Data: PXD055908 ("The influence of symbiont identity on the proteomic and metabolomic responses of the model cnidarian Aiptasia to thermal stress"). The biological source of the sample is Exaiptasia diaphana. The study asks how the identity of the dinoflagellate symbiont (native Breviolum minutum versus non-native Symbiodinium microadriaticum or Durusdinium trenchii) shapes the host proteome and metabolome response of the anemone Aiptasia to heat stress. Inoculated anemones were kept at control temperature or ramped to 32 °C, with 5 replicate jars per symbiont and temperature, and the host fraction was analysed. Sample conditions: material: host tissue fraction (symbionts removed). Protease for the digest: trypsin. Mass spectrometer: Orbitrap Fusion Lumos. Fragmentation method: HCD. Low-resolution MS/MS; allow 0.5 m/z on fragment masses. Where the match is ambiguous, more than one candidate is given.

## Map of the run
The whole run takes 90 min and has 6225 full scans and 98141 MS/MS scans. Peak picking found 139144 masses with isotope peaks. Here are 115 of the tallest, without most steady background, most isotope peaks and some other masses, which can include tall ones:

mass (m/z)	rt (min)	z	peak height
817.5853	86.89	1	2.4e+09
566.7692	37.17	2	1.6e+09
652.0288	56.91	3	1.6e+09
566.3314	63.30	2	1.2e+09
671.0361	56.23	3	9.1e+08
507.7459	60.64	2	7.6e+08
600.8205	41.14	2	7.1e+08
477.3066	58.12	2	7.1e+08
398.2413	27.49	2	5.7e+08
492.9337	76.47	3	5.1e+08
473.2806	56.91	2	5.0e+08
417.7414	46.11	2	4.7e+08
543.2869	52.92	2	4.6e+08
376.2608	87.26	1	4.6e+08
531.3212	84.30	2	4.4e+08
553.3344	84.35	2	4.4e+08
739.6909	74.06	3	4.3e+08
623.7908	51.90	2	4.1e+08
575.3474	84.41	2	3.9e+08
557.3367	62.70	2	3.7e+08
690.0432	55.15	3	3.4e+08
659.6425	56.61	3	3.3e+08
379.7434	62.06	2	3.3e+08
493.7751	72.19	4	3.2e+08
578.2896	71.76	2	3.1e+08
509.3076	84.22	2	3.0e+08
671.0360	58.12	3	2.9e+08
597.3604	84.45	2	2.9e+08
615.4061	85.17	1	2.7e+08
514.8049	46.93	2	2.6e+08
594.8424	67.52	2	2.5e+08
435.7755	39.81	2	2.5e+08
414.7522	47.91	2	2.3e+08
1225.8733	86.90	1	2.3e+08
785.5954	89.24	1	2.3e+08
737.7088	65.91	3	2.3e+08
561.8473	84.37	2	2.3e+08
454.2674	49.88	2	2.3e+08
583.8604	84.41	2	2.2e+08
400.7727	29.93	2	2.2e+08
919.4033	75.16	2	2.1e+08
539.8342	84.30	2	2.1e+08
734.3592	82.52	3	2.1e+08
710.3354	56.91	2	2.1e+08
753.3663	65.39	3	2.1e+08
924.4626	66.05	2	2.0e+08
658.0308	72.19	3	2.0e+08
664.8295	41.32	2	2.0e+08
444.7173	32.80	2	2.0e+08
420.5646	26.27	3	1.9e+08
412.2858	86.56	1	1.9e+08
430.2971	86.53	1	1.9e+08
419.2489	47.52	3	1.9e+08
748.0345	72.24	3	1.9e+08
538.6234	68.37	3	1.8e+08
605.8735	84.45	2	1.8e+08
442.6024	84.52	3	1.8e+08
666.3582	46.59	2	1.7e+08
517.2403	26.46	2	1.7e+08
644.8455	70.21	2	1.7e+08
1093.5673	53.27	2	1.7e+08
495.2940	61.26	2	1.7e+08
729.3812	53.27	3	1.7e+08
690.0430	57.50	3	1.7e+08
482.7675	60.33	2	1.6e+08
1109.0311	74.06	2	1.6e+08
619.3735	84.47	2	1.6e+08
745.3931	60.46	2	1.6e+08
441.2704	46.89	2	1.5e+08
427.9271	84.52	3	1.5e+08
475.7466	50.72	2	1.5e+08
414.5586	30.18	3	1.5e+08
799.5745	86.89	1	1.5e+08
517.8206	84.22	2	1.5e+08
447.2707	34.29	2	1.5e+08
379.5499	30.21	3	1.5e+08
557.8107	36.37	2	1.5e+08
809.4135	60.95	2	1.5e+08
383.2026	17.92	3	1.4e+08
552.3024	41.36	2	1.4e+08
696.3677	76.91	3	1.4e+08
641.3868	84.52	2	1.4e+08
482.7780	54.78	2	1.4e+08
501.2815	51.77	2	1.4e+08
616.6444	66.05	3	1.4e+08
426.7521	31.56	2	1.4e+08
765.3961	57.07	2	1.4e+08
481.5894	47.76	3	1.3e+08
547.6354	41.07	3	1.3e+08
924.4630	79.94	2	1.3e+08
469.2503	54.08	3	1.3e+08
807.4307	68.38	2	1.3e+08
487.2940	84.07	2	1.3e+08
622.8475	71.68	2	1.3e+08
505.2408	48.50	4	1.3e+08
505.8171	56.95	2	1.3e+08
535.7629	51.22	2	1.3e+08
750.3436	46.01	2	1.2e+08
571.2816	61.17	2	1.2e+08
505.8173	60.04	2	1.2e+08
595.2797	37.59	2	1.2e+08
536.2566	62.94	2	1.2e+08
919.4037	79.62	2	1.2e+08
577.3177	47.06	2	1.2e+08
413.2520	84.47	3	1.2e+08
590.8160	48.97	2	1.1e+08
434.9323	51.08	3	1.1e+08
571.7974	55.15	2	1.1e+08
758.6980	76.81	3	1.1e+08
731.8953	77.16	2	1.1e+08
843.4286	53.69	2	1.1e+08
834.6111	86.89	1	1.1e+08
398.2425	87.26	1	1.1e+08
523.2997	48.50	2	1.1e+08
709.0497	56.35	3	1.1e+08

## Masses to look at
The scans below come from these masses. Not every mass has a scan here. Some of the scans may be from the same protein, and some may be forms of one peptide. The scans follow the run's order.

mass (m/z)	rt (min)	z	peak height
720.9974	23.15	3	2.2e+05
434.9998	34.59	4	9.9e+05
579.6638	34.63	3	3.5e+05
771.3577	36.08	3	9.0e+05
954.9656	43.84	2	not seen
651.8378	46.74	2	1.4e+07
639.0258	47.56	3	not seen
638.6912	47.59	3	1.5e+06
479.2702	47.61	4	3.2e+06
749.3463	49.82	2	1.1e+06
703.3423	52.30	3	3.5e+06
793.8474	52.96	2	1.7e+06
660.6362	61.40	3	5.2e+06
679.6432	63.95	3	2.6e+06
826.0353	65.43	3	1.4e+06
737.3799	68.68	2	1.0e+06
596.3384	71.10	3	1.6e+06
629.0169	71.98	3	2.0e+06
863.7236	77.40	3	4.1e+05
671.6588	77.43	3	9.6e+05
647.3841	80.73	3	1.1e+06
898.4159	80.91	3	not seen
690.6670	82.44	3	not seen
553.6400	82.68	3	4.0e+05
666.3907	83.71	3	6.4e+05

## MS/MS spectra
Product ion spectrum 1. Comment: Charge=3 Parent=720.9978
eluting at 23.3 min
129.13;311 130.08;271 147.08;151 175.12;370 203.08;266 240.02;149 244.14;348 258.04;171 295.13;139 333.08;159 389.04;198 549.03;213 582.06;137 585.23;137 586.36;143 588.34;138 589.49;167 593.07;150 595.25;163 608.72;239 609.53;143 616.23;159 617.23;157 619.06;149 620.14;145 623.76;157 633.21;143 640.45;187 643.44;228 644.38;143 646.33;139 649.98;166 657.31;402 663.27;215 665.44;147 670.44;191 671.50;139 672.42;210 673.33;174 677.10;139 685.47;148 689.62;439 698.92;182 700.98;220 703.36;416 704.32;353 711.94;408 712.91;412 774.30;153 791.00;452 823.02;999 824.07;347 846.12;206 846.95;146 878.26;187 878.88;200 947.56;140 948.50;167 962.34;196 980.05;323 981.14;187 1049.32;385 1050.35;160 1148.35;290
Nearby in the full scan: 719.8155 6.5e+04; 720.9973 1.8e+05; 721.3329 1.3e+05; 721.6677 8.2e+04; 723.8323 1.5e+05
Possible identities:
  TTGEQPM[+15.9949]DVEAENKQNEPK (confidence 90%)
Assignments: y1-H2O (129.13) | y1 (147.08) | a2 (175.12) | b2 (203.08) | y2 (244.14) | b4 (389.04) | y14+++ (549.03) | b11++ (588.34) | y11++ (643.44) | y12++ or b13-H2O++ (700.98) | y13++ or b14++ (774.30) | y14++ (823.02) | y17++ (980.05)

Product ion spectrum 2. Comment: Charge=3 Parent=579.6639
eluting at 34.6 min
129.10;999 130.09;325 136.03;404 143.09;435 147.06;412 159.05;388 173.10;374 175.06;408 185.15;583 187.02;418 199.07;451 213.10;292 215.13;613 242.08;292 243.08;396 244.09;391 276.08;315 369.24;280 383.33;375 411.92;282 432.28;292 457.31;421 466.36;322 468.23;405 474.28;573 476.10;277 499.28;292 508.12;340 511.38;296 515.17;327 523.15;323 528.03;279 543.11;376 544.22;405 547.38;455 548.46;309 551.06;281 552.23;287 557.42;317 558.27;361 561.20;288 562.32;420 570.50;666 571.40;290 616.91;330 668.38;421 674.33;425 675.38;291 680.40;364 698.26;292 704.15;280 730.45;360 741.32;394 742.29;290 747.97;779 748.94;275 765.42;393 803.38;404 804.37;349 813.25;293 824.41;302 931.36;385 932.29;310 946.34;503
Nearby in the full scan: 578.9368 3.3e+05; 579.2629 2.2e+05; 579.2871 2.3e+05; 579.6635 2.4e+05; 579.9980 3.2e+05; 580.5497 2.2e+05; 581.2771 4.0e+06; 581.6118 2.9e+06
Possible identities:
  LESVC[+57.0215]NPILNKPKPK (confidence 90%)
Assignments: y1-H2O (129.10) | y1 (147.06) | a2 (215.13) | b2 (243.08) | b8++ (457.31) | y13+++ (499.28) | a5 (561.20) | y12++ (704.15) | y7 (824.41)

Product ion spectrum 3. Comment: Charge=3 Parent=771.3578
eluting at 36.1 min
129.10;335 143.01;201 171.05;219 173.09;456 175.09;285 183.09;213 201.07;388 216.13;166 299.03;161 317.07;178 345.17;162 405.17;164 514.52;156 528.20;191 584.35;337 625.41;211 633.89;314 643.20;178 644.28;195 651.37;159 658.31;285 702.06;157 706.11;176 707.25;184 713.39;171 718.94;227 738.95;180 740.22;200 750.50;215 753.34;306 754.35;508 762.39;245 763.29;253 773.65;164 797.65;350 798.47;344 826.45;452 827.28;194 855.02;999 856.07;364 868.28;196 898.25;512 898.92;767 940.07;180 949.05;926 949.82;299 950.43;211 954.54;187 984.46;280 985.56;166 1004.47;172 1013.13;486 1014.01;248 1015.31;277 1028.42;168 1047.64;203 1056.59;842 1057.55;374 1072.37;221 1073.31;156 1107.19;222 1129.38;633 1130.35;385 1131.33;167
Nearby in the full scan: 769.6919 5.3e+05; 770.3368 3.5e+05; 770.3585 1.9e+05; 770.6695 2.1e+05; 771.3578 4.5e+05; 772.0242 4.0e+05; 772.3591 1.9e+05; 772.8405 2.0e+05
Possible identities:
  VTSGATSGGPSSGHGGSGGYFVTER (confidence 99%)
Assignments: a2 (173.09) | y1 (175.09) | b2-H2O (183.09) | b2 (201.07) | b4 (345.17) | y3 (405.17) | y12++ (633.89) | b8-H2O (643.20) | y5 (651.37) | y14++ (706.11) | y16++ (797.65) | y17++ (826.45) | y18++ (855.02) | y19++ (898.25) | y20++ (949.05) | b22++ (954.54) | y21++ (984.46) | y22++ (1013.13) | y9 (1015.31) | b13-H2O (1028.42) | y23++ (1056.59) | y10 (1072.37) | y10 13C (1073.31) | y24++ (1107.19) | y11 (1129.38) | y11 13C (1130.35)

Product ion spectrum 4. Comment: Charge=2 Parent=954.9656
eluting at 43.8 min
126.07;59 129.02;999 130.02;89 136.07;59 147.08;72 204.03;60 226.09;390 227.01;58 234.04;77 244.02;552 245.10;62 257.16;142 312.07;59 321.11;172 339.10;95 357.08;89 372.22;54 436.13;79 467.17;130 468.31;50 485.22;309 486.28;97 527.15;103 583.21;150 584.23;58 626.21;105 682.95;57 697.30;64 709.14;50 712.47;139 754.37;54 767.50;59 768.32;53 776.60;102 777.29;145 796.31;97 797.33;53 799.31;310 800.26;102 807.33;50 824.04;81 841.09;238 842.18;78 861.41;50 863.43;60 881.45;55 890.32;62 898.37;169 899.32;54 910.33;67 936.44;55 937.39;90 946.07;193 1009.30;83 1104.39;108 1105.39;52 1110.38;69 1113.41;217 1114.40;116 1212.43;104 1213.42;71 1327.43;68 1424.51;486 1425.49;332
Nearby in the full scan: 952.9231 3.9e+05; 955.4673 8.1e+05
Possible identities:
  [+42.0106]-ADKKPDVSQVSEFDSSK (confidence 99%)
Assignments: y1-H2O (129.02) | y1 (147.08) | y2 (234.04) | y3 (321.11) | b3-H2O (339.10) | b3 (357.08) | y4 (436.13) | b4-H2O (467.17) | b4 (485.22) | b4 13C (486.28) | y5 (583.21) | y5 13C (584.23) | b6 (697.30) | y14++ (777.29) | b7 (796.31) | b7 13C (797.33) | y7 (799.31) | y7 13C (800.26) | y15++ (841.09) | y8-NH3 (881.45) | y8 (898.37) | y8 13C (899.32) | precursor-H2O++ (946.07) | y9-NH3 (1009.30) | b10 (1110.38) | y10 (1113.41) | y10 13C (1114.40) | y11 (1212.43) | y11 13C (1213.42) | y12 (1327.43) | y13 (1424.51) | y13 13C (1425.49)

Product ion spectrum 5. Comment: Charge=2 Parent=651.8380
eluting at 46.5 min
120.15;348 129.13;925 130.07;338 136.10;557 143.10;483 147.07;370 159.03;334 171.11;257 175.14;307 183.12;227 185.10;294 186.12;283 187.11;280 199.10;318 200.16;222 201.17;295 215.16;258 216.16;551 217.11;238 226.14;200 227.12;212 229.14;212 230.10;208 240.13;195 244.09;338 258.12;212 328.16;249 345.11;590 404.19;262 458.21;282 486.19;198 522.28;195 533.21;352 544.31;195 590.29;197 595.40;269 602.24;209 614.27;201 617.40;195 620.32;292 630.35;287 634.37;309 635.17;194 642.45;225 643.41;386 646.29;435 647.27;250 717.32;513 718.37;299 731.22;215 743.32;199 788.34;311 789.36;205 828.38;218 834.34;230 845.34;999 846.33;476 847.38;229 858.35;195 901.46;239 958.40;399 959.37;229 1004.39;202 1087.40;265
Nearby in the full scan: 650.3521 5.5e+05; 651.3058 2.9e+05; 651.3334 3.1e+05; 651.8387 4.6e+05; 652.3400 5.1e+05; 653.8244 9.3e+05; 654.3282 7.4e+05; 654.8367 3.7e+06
Possible identities:
  TNEIQAIE[+57.0215]TAR (confidence 45%)
  something unlisted (confidence 55%)
Assignments: y1 (175.14) | b2-NH3 (199.10) | b2 (216.16) | b3-NH3 (328.16) | b3 (345.11) | b4 (458.21) | y4 (533.21) | y9++ (544.31) | y5 (646.29) | y6 (717.32) | y6 13C (718.37) | y7-NH3 (828.38) | y7 (845.34) | y7 13C (846.33) | y8 (958.40) | y8 13C (959.37) | y9 (1087.40)

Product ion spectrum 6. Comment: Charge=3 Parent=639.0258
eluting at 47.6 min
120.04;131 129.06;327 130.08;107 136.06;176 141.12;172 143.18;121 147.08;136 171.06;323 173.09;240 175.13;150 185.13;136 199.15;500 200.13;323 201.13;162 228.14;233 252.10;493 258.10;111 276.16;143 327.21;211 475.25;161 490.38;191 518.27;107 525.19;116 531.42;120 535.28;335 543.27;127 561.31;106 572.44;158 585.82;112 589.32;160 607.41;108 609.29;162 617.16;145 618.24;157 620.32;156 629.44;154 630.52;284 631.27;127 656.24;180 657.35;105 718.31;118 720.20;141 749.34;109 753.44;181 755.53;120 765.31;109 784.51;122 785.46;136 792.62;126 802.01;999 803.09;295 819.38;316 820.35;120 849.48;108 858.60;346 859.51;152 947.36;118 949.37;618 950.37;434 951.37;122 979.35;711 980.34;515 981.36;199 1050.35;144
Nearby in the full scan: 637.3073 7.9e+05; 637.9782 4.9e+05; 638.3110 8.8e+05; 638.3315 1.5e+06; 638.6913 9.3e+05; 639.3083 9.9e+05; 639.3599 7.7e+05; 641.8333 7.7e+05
Possible identities:
  VVLPSKDDIKTEAIETR isolated at M+1 (confidence 99%)
Assignments: a2 (171.06) | y1 (175.13) | b2 (199.15) | y2-H2O (258.10) | y2 (276.16) | y4 (518.27) | y14+++ (535.28) | y5 (589.32) | b6-NH3 (607.41) | y6 (718.31) | y13++ (753.44) | b14++ (755.53) | y14++ (802.01) | y7 (819.38) | y7 13C (820.35) | y15++ (858.60) | y8 (947.36)

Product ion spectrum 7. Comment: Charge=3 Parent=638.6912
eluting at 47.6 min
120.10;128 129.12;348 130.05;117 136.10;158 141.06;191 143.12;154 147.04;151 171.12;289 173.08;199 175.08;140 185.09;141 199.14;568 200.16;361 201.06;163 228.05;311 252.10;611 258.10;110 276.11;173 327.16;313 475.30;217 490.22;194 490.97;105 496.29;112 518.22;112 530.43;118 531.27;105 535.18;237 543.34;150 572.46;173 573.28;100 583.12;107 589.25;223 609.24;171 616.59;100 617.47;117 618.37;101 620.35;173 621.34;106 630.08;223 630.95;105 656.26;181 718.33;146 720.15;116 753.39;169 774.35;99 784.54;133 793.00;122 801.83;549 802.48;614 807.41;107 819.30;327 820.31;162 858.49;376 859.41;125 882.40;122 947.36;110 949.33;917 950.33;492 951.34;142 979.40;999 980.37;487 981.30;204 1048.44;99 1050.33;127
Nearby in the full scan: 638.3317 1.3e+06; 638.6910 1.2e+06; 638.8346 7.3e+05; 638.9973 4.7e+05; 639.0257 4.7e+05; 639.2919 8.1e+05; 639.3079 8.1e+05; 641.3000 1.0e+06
Possible identities:
  VVLPSKDDIKTEAIETR (confidence 99%)
Assignments: a2 (171.12) | y1 (175.08) | b2 (199.14) | y2-H2O (258.10) | y2 (276.11) | b9-H2O++ (475.30) | b5 (496.29) | y4 (518.22) | y14+++ (535.18) | y5 (589.25) | y6 (718.33) | y13++ (753.39) | y14++ (801.83) | y7 (819.30) | y7 13C (820.31) | y15++ (858.49) | y8 (947.36)

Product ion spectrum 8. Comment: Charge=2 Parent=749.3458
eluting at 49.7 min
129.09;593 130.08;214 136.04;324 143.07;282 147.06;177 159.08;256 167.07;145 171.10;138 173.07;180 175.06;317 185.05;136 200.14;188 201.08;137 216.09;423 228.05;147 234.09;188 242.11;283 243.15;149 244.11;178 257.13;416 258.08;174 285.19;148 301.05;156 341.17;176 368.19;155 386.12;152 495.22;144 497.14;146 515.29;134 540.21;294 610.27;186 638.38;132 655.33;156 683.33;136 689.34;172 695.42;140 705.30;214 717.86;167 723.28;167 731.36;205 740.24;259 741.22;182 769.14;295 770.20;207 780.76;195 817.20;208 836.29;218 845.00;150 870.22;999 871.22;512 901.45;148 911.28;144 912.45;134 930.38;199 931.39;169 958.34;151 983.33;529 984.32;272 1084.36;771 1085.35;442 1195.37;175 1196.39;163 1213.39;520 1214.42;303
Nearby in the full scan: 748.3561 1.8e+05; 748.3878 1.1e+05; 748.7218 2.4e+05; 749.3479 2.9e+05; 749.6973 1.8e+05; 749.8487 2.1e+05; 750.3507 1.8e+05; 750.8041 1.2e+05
Possible identities:
  GGGIETITNDYSDR (confidence 99%)
Assignments: immonium Y (136.04) | y1 (175.06) | a4 (257.13) | a5 (386.12) | b6-H2O (497.14) | y4 (540.21) | b7-H2O (610.27) | precursor-H2O++ (740.24) | y6 (769.14) | y7 (870.22) | y7 13C (871.22) | a10 (930.38) | b10 (958.34) | y8 (983.33) | y8 13C (984.32) | y9 (1084.36) | y9 13C (1085.35) | y10-H2O (1195.37) | y10 (1213.39) | y10 13C (1214.42)

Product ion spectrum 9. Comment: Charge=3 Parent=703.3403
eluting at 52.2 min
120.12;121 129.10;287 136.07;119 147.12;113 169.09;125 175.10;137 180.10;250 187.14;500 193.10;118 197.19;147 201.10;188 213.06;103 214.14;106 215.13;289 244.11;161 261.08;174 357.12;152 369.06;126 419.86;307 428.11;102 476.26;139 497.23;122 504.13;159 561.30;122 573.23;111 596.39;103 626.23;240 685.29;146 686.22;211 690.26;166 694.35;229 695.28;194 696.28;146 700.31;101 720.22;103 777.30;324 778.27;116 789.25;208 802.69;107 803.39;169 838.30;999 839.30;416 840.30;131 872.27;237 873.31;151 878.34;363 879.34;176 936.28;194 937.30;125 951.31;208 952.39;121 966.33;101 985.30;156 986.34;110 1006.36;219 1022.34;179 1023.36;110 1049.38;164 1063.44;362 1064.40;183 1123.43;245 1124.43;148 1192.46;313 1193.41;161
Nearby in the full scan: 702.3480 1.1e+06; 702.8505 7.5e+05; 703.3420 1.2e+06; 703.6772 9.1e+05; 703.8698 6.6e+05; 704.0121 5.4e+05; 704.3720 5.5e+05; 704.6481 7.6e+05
Possible identities:
  LM[+15.9949]NEPVDGITALPDEHNAR (confidence 99%)
Assignments: y1 (175.10) | b2 (261.08) | y7++ (419.86) | y4 (497.23) | b4 (504.13) | y5 (626.23) | b6 (700.31) | y15++ (802.69) | y7 (838.30) | y7 13C (839.30) | b8 (872.27) | b8 13C (873.31) | y8 (951.31) | y8 13C (952.39) | b9 (985.30) | b9 13C (986.34) | y9 (1022.34) | y9 13C (1023.36) | y10 (1123.43) | y10 13C (1124.43)

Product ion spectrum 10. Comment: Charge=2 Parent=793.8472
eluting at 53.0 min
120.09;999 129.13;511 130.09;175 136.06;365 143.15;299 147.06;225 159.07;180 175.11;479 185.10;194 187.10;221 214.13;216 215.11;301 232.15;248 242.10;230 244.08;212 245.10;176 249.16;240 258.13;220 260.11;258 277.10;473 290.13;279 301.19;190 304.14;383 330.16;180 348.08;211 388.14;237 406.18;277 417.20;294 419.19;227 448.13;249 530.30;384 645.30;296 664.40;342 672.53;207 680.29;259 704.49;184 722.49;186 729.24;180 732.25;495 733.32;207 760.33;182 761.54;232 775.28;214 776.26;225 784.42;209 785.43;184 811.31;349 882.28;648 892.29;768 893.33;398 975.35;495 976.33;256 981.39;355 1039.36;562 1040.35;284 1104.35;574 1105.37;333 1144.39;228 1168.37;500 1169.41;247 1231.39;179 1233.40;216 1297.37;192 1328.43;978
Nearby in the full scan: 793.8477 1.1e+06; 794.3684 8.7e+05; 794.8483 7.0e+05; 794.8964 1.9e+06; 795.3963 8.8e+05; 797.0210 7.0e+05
Possible identities:
  AAFEEM[+15.9949]C[+57.0215]SDLIER (confidence 99%)
Assignments: immonium F (120.09) | b2 (143.15) | y1 (175.11) | b3 (290.13) | y2 (304.14) | y3 (417.20) | b4 (419.19) | y4 (530.30) | y5 (645.30) | y6 (732.25) | y6 13C (733.32) | y7 (892.29) | y7 13C (893.33) | y8 (1039.36) | y8 13C (1040.35) | y9 (1168.37) | y9 13C (1169.41) | y10 (1297.37)

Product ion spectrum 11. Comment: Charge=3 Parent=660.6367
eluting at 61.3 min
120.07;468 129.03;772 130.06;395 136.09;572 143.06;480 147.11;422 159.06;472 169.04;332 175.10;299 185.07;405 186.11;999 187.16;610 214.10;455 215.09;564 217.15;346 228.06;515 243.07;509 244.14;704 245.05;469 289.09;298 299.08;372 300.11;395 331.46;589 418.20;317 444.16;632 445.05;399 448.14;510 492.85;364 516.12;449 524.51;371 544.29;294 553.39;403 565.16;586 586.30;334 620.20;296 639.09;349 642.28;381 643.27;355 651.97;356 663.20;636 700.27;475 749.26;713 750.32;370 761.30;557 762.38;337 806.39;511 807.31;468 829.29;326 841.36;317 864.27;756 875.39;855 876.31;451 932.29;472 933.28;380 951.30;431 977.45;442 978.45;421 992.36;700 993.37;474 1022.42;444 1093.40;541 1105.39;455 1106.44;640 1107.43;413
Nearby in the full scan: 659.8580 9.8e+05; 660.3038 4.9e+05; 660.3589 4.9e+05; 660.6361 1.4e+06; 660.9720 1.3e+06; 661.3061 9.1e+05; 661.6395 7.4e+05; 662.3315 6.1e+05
Possible identities:
  YFHVDVNGPSDSPFEGGR (confidence 99%)
Assignments: immonium F (120.07) | y1 (175.10) | y3 (289.09) | y4 (418.20) | b3 (448.14) | y10++ (524.51) | y11-H2O++ (544.29) | y11++ (553.39) | y5 (565.16) | y7 (749.26) | y7 13C (750.32) | b6 (761.30) | b6 13C (762.38) | y8 (864.27) | b8 (932.29) | y9 (951.30) | y11 (1105.39)

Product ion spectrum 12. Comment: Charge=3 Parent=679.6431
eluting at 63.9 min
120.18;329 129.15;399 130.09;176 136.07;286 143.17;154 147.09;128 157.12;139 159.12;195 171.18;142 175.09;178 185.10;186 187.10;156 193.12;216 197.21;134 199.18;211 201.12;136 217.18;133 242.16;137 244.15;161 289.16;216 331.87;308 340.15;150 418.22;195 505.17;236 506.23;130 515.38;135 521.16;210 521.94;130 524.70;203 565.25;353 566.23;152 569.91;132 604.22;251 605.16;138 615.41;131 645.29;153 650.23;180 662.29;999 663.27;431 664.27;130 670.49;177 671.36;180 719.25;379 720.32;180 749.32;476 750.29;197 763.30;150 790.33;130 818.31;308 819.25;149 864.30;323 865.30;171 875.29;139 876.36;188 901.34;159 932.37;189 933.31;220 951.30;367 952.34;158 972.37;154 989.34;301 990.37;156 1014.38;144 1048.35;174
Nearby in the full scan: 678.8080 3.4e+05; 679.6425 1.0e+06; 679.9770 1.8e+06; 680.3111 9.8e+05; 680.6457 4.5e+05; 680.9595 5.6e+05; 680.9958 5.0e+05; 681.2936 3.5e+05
Relative to scan 11, this peptide measures about 57.02 Da heavier. Shared peaks include scan 11's y1, y3, y4, y5, y7, y8, y9 and y10++. Moved by the same mass: that scan's b3 to 505.17, b6 to 818.31, b8 to 989.34.
Possible identities:
  YFH[+57.0215]VDVNGPSDSPFEGGR (confidence 50%)
  [+57.0215]-YFHVDVNGPSDSPFEGGR (confidence 20%)
  something unlisted (confidence 30%)
Too few site-determining ions to place the modification firmly.
Assignments for the first candidate: immonium F (120.18) | immonium Y (136.07) | y1 (175.09) | y3 (289.16) | y6++ (331.87) | y4 (418.22) | b3 (505.17) | y10++ (524.70) | y5 (565.25) | y5 13C (566.23) | b4 (604.22) | y6 (662.29) | y6 13C (663.27) | b5 (719.25) | b5 13C (720.32) | y7 (749.32) | y7 13C (750.29) | a6 (790.33) | b6 (818.31) | b6 13C (819.25) | y8 (864.30) | y8 13C (865.30) | b15++ (875.29) | b7 (932.37) | y9 (951.30) | y9 13C (952.34) | b8-NH3 (972.37) | b8 (989.34) | b8 13C (990.37) | y10 (1048.35)

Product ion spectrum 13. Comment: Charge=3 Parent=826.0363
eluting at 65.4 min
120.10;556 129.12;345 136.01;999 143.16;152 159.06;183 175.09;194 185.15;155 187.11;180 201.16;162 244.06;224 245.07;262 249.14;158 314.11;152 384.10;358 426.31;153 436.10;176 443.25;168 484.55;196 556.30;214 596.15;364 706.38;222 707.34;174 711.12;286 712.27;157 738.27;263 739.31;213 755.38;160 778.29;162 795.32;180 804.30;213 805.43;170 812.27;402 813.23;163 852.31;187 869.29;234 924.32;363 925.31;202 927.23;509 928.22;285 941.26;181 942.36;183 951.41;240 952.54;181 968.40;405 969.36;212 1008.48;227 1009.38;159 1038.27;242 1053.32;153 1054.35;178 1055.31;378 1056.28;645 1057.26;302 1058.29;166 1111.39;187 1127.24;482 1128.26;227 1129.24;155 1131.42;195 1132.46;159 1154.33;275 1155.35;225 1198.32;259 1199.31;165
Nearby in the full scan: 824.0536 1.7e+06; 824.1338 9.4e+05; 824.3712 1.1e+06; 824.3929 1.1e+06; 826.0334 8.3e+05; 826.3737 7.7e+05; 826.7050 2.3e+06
Possible identities:
  ITNNLGQQVYFAAEDTDC[+57.0215]C[+57.0215]TR (confidence 99%)
Assignments: immonium F (120.10) | immonium Y (136.01) | y1 (175.09) | a2 (187.11) | y3 (436.10) | b4 (443.25) | b5 (556.30) | y4 (596.15) | y5 (711.12) | y5 13C (712.27) | y13++ (804.30) | y6 (812.27) | y6 13C (813.23) | b8-NH3 (852.31) | b8 (869.29) | y7 (927.23) | y7 13C (928.22) | b9-NH3 (951.41) | b9-NH3 13C (952.54) | b9 (968.40) | b9 13C (969.36) | y17-H2O++ (1008.48) | y8-H2O (1038.27) | y8 (1056.28) | y8 13C (1057.26) | y9 (1127.24) | y9 13C (1128.26) | y19++ or b10 (1131.42) | y10 (1198.32) | y10 13C (1199.31)

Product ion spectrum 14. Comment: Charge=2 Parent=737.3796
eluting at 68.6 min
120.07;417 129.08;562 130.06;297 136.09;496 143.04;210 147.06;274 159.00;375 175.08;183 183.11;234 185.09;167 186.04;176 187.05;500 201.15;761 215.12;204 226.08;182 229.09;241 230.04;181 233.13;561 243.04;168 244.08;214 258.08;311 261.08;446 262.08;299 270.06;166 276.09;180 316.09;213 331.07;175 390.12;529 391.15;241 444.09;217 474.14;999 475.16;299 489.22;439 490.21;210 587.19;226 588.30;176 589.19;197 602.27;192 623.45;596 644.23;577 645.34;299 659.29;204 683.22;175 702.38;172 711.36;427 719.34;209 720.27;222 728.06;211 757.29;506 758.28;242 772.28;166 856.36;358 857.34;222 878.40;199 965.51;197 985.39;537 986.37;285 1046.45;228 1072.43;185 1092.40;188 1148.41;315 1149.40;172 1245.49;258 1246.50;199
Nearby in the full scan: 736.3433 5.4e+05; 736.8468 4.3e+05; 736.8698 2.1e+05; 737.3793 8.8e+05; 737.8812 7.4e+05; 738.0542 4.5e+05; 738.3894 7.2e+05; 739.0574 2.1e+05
Possible identities:
  EVPYEVIGLPDDK (confidence 99%)
Assignments: y1-H2O (129.08) | immonium Y (136.09) | y1 (147.06) | a2 (201.15) | b2 (229.09) | y2-H2O (244.08) | y2 (262.08) | y4 (474.14) | y4 13C (475.16) | b4 (489.22) | y5 (587.19) | y11++ (623.45) | y6 (644.23) | y6 13C (645.34) | y7 (757.29) | y7 13C (758.28) | y8 (856.36) | y8 13C (857.34) | y9 (985.39) | y9 13C (986.37) | y10 (1148.41) | y10 13C (1149.40) | y11 (1245.49) | y11 13C (1246.50)

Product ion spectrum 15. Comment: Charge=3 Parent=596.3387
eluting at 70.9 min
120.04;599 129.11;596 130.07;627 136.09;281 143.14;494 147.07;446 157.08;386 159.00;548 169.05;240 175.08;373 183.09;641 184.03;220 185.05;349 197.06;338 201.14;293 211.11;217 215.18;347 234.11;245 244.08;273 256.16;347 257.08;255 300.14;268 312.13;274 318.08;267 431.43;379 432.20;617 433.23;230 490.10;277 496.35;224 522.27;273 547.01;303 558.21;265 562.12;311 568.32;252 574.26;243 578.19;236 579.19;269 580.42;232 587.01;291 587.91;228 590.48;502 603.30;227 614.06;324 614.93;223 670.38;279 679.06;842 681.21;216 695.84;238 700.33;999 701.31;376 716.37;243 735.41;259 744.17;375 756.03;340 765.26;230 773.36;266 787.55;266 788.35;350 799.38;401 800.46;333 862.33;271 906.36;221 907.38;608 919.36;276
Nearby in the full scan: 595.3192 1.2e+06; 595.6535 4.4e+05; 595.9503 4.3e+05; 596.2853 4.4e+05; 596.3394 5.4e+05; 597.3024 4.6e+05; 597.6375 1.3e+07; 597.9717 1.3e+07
Possible identities:
  TTDLPVDFVVPSLQKK (confidence 90%)
Assignments: immonium F (120.04) | y1-H2O (129.11) | y1 (147.07) | a2 (175.08) | b3-H2O or y8+++ (300.14) | b3 (318.08) | precursor-H2O+++ (590.48) | y5 (603.30) | y12++ (679.06) | y6 (700.33) | y6 13C (701.31) | y13++ (735.41) | y7 (799.38)

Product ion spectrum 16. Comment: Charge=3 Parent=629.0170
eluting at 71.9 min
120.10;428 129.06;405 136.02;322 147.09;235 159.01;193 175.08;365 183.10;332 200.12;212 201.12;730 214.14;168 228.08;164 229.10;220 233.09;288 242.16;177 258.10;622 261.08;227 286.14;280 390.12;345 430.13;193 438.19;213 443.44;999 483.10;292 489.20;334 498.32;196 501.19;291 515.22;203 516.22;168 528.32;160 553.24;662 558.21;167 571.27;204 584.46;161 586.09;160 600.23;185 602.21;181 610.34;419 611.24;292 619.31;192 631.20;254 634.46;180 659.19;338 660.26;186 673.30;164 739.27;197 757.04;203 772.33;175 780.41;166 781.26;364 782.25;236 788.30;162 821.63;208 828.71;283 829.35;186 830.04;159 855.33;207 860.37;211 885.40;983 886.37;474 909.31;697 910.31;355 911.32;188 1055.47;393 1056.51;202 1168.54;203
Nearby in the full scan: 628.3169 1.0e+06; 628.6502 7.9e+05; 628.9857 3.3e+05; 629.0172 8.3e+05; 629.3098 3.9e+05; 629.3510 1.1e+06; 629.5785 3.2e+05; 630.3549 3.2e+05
Relative to scan 14, the neutral mass is about 411.28 Da heavier. The peaks in common include that scan's b2, b4 and y1. Moved by the same mass, divided by the ion's charge: scan 14's y2 to 673.30 (y6 here), y4 to 885.40 (y8 here), y6 to 1055.47 (y10 here), y7 to 1168.54 (y11 here), y11++ to 829.35 (y15++ here).
Possible identities:
  EVPYEVIGLPDDKIGIK (confidence 99%)
Assignments: y1-H2O (129.06) | immonium Y (136.02) | y1 (147.09) | y3++ (159.01) | a2 (201.12) | b2 (229.10) | y2-H2O (242.16) | y11+++ (390.12) | y4 (430.13) | y8++ (443.44) | b4 (489.20) | b9++ (501.19) | y10++ (528.32) | y15+++ (553.24) | y5 (558.21) | y16+++ (586.09) | b5-H2O (600.23) | y12++ (634.46) | y6 (673.30) | y14++ (780.41) | y7 (788.30) | y15++ (829.35) | y8 (885.40) | y8 13C (886.37) | y10 (1055.47) | y10 13C (1056.51) | y11 (1168.54)

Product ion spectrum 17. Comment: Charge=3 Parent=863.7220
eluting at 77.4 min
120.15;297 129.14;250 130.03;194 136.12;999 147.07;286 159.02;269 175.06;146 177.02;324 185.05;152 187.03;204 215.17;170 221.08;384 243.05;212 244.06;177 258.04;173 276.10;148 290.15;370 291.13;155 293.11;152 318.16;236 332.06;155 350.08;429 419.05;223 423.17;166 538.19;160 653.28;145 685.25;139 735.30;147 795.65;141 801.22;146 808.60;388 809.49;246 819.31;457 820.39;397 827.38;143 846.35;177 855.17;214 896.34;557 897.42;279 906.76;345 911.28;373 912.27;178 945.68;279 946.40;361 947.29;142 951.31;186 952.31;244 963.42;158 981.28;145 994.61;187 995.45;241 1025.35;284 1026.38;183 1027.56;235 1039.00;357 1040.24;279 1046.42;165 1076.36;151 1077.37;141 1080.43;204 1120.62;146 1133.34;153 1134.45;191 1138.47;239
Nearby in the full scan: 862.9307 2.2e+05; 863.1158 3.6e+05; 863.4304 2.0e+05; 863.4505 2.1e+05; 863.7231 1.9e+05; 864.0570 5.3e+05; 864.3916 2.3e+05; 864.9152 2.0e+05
Possible identities:
  YGEYSVYSTFQSHEPEFDYLK (confidence 99%)
Assignments: immonium F (120.15) | immonium Y (136.12) | y1 (147.07) | b2 (221.08) | b3-H2O (332.06) | b3 (350.08) | y3 (423.17) | y4 (538.19) | y5 (685.25) | y7 (911.28) | y7 13C (912.27) | y15++ (946.40) | y16++ (995.45) | y17++ (1039.00) | y18++ (1120.62)

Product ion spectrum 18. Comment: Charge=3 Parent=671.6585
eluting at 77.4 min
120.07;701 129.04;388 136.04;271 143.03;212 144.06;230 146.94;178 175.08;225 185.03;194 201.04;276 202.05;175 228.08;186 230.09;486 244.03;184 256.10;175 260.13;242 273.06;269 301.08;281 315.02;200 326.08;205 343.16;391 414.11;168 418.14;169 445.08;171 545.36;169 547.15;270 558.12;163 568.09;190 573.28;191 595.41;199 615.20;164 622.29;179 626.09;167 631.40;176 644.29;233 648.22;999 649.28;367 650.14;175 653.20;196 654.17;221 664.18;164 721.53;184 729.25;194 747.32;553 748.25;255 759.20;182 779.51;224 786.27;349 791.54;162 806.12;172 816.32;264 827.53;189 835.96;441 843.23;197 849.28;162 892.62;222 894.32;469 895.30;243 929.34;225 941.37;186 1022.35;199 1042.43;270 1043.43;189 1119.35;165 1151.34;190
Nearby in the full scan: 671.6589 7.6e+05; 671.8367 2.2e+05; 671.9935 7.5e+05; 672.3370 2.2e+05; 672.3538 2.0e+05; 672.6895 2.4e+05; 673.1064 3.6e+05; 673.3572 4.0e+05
Possible identities:
  NDLLDKYEQFVTEQDR (confidence 99%)
Assignments: immonium F (120.07) | immonium Y (136.04) | y1 (175.08) | b2 (230.09) | y2-NH3 (273.06) | b3-NH3 (326.08) | b3 (343.16) | y3 (418.14) | y4 (547.15) | y5 (648.22) | y5 13C (649.28) | y6 (747.32) | y6 13C (748.25) | y12++ (779.51) | y13++ (835.96) | y14++ (892.62) | y7 (894.32) | y7 13C (895.30) | y8 (1022.35)

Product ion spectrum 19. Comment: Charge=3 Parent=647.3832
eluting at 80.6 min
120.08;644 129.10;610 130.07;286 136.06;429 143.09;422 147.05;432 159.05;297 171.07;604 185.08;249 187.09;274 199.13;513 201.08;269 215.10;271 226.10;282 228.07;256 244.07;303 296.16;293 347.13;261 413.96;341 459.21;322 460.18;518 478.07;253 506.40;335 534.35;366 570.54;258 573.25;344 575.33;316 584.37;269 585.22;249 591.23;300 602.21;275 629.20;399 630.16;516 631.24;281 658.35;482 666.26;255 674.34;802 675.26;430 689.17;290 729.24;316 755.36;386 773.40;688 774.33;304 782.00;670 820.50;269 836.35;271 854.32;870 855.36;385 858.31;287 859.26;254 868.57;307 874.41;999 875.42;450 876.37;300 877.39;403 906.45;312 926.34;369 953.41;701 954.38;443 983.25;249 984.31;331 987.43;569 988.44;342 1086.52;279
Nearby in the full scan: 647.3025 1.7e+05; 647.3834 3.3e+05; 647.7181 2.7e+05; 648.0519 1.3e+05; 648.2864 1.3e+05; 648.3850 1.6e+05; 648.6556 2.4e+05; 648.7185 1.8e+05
Possible identities:
  VVDTKDPVVLTVTILAEK (confidence 99%)
Assignments: y1 (147.05) | a2 (171.07) | b2 (199.13) | b3-H2O (296.16) | y3 (347.13) | y4 (460.18) | y5 (573.25) | b11++ or y11-H2O++ (584.37) | b6 (658.35) | y6 (674.34) | y6 13C (675.26) | b7 (755.36) | y7 (773.40) | y7 13C (774.33) | b8-H2O (836.35) | b8 (854.32) | b8 13C (855.36) | y8 (874.41) | y8 13C (875.42) | b9 (953.41) | b9 13C (954.38) | y9 (987.43) | y9 13C (988.44) | y10 (1086.52)

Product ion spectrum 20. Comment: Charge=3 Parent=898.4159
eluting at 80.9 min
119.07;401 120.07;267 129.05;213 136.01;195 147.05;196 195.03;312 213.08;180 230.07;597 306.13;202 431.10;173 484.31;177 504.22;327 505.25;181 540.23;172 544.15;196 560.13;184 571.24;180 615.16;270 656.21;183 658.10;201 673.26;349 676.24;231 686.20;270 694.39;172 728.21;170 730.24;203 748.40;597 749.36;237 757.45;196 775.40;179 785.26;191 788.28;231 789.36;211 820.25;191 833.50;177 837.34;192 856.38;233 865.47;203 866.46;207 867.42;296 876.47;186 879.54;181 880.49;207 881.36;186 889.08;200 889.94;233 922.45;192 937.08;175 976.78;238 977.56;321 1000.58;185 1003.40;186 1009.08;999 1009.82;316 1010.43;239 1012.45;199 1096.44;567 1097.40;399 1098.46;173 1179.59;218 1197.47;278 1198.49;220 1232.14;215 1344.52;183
Possible identities:
  TQSDEDPGEM[+15.9949]ELFTPNHPFPFLK isolated at M+1 (confidence 90%)
Assignments: immonium F (120.07) | y1-H2O (129.05) | y1 (147.05) | b2-NH3 (213.08) | b2 (230.07) | y4 (504.22) | b5-NH3 (544.15) | b6-H2O (658.10) | y11++ or y17+++ (673.26) | b6 (676.24) | y6 (748.40) | y6 13C (749.36) | y14++ or y7-H2O (867.42) | y17++ (1009.08) | b18-H2O++ (1012.45) | y9 (1096.44) | y9 13C (1097.40) | y10-H2O or y20-H2O++ (1179.59) | y10 (1197.47) | y10 13C (1198.49) | y21++ (1232.14) | y11 (1344.52)

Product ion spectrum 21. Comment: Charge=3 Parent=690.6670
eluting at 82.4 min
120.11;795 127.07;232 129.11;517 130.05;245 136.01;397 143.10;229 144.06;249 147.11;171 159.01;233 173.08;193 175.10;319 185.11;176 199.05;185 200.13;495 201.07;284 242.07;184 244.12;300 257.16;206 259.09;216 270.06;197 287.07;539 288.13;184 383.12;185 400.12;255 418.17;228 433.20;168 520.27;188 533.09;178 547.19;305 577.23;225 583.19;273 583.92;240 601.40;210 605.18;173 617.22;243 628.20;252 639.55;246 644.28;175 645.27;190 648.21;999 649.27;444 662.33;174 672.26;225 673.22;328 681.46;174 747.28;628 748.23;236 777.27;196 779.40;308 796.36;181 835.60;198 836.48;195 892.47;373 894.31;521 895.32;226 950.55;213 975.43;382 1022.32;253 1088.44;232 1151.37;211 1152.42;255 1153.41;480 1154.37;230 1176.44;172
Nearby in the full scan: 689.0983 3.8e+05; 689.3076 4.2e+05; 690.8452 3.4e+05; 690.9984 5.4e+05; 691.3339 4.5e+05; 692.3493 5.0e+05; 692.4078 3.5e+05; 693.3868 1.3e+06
Possible identities:
  [+57.0215]-NDLLDKYEQFVTEQDR (confidence 35%)
  ND[+57.0215]LLDKYEQFVTEQDR (confidence 35%)
  something unlisted (confidence 30%)
Too few site-determining ions to place the modification firmly.
Assignments for the first candidate: immonium F (120.11) | immonium Y (136.01) | a1 or b2++ (144.06) | y1 (175.10) | a2 (259.09) | b2 (287.07) | b3-NH3 (383.12) | b3 (400.12) | y3 (418.17) | y4 (547.19) | b5 (628.20) | y5 (648.21) | y5 13C (649.27) | b10++ (662.33) | y6 (747.28) | y6 13C (748.23) | y12++ (779.40) | y14++ (892.47) | y7 (894.31) | y7 13C (895.32) | y8 (1022.32) | y9 (1151.37) | b9 (1176.44)

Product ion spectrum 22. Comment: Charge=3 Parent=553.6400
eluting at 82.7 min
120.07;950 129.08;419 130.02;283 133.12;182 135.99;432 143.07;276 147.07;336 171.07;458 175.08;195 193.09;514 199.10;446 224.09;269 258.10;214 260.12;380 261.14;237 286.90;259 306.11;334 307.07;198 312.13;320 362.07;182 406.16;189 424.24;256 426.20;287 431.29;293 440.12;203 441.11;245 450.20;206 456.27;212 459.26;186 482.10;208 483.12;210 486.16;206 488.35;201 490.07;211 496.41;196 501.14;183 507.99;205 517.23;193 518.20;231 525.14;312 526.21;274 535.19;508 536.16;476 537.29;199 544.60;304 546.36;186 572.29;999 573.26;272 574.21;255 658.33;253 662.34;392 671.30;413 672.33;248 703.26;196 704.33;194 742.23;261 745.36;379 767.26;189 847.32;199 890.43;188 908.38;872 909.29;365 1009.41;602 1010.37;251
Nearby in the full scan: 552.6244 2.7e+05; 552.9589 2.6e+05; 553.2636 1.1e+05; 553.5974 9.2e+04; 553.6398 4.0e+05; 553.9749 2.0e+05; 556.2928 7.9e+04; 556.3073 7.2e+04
Against scan 15, this peptide measures about 128.10 Da lighter. The peaks in common include that scan's y1. Shifted by that mass: scan 15's y6 to 572.29 (y5 here), y7 to 671.30 (y6 here).
Possible identities:
  TTDLPVDFVVPSLQK (confidence 75%)
  something unlisted (confidence 25%)
Assignments: immonium F (120.07) | y1-H2O (129.08) | y1 (147.07) | a2 (175.08) | y2-NH3 (258.10) | y5++ (286.90) | b4 (431.29) | y8++ (459.26) | y9++ (517.23) | b10++ (544.60) | y5 (572.29) | y5 13C (573.26) | y6 (671.30) | b7 (742.23)

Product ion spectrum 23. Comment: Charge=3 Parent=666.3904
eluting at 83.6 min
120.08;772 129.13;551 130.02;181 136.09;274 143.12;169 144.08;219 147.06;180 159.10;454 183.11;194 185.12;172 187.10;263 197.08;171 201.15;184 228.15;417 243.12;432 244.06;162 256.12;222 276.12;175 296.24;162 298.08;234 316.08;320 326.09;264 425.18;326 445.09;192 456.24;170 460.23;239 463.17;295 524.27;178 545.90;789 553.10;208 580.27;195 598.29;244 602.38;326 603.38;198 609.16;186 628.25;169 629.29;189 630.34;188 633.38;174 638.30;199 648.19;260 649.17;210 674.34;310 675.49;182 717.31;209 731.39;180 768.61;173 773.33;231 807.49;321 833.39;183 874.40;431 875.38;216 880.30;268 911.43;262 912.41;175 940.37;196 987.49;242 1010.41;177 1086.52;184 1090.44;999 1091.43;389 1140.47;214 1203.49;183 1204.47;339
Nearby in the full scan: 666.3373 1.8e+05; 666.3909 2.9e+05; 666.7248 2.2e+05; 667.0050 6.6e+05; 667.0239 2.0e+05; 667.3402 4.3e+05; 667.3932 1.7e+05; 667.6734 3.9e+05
Relative to scan 19, this peptide measures about 57.02 Da heavier. Recurring here: that scan's y1, y4, y6, y7, y8, y9 and y10. Moved by the same mass: that scan's b2 to 256.12, b8 to 911.43, b9 to 1010.41.
Possible identities:
  [+57.0215]-VVDTKDPVVLTVTILAEK (confidence 70%)
  something unlisted (confidence 30%)
Assignments: a1 or y1-H2O (129.13) | y1 (147.06) | a2 (228.15) | b2 (256.12) | y2 (276.12) | b8++ (456.24) | y4 (460.23) | y6 (674.34) | y7 (773.33) | y8 (874.40) | y8 13C (875.38) | b8 (911.43) | b8 13C (912.41) | y9 (987.49) | b9 (1010.41) | y10 (1086.52)

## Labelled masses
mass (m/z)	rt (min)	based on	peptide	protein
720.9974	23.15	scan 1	TTGEQPM[+15.9949]DVEAENKQNEPK	Heat shock 70 kDa protein 4-like (A0A913XJ67)
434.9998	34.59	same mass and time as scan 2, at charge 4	LESVC[+57.0215]NPILNKPKPK	Heat shock 70 kDa protein 4-like (A0A913XJ67)
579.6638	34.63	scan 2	LESVC[+57.0215]NPILNKPKPK	Heat shock 70 kDa protein 4-like (A0A913XJ67)
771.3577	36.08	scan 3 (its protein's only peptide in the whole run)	VTSGATSGGPSSGHGGSGGYFVTER	Uncharacterized protein (A0A913XTL9) (rests on one peptide)
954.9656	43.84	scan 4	[+42.0106]-ADKKPDVSQVSEFDSSK	Thypedin (A0A913YEG0)
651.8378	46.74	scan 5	TNEIQAIE[+57.0215]TAR (only a guess)	UBC core domain-containing protein (A0A913XNG2), if the peptide is right
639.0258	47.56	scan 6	VVLPSKDDIKTEAIETR isolated at M+1	Thypedin (A0A913YEG0)
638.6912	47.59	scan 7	VVLPSKDDIKTEAIETR	Thypedin (A0A913YEG0)
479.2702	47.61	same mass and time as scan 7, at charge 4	VVLPSKDDIKTEAIETR	Thypedin (A0A913YEG0)
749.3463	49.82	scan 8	GGGIETITNDYSDR	Heat shock 70 kDa protein 4-like (A0A913XJ67)
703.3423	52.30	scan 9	LM[+15.9949]NEPVDGITALPDEHNAR	UBC core domain-containing protein (A0A913XNG2)
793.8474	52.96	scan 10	AAFEEM[+15.9949]C[+57.0215]SDLIER	Heat shock 70 kDa protein 4-like (A0A913XJ67)
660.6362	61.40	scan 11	YFHVDVNGPSDSPFEGGR	UBC core domain-containing protein (A0A913XNG2)
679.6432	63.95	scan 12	YFH[+57.0215]VDVNGPSDSPFEGGR (uncertain)	UBC core domain-containing protein (A0A913XNG2), if the peptide is right
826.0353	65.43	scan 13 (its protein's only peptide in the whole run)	ITNNLGQQVYFAAEDTDC[+57.0215]C[+57.0215]TR	Phospholipid scramblase (A0A913XR34) (rests on one peptide)
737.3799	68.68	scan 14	EVPYEVIGLPDDK	Heat shock 70 kDa protein 4-like (A0A913XJ67)
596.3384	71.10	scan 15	TTDLPVDFVVPSLQKK	Heat shock 70 kDa protein 4-like (A0A913XJ67)
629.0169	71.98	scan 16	EVPYEVIGLPDDKIGIK	Heat shock 70 kDa protein 4-like (A0A913XJ67)
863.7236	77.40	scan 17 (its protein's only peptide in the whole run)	YGEYSVYSTFQSHEPEFDYLK	Serine/threonine-protein phosphatase 2A 55 kDa regulatory subunit B (A0A913X7X2) (rests on one peptide)
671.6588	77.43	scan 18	NDLLDKYEQFVTEQDR	Heat shock 70 kDa protein 4-like (A0A913XJ67)
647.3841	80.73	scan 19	VVDTKDPVVLTVTILAEK	Heat shock 70 kDa protein 4-like (A0A913XJ67)
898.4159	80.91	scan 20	TQSDEDPGEM[+15.9949]ELFTPNHPFPFLK isolated at M+1	Heat shock 70 kDa protein 4-like (A0A913XJ67)
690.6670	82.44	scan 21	[+57.0215]-NDLLDKYEQFVTEQDR (only a guess)	Heat shock 70 kDa protein 4-like (A0A913XJ67), if the peptide is right
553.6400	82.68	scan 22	TTDLPVDFVVPSLQK (uncertain)	Heat shock 70 kDa protein 4-like (A0A913XJ67), if the peptide is right
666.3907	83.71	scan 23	[+57.0215]-VVDTKDPVVLTVTILAEK (uncertain)	Heat shock 70 kDa protein 4-like (A0A913XJ67), if the peptide is right

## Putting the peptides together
- Scans 1, 2, 8, 10, 14, 15, 16, 18, 19 and 20: 10 peptides of Heat shock 70 kDa protein 4-like (A0A913XJ67). These scans cover residues 20-33, 86-102, 302-314, 406-428, 546-564, 585-600, 638-653, 763-780 and 783-797 of its 848 residues. Scans 21, 22 and 23 may belong here too.
- Scans 4, 6 and 7: 2 peptides of Thypedin (A0A913YEG0). These scans cover residues 2-18 and 297-313 of its 349 residues.
- Scans 9 and 11: 2 peptides of UBC core domain-containing protein (A0A913XNG2). These scans cover residues 16-52 of its 152 residues. Scans 5 and 12 may belong here too.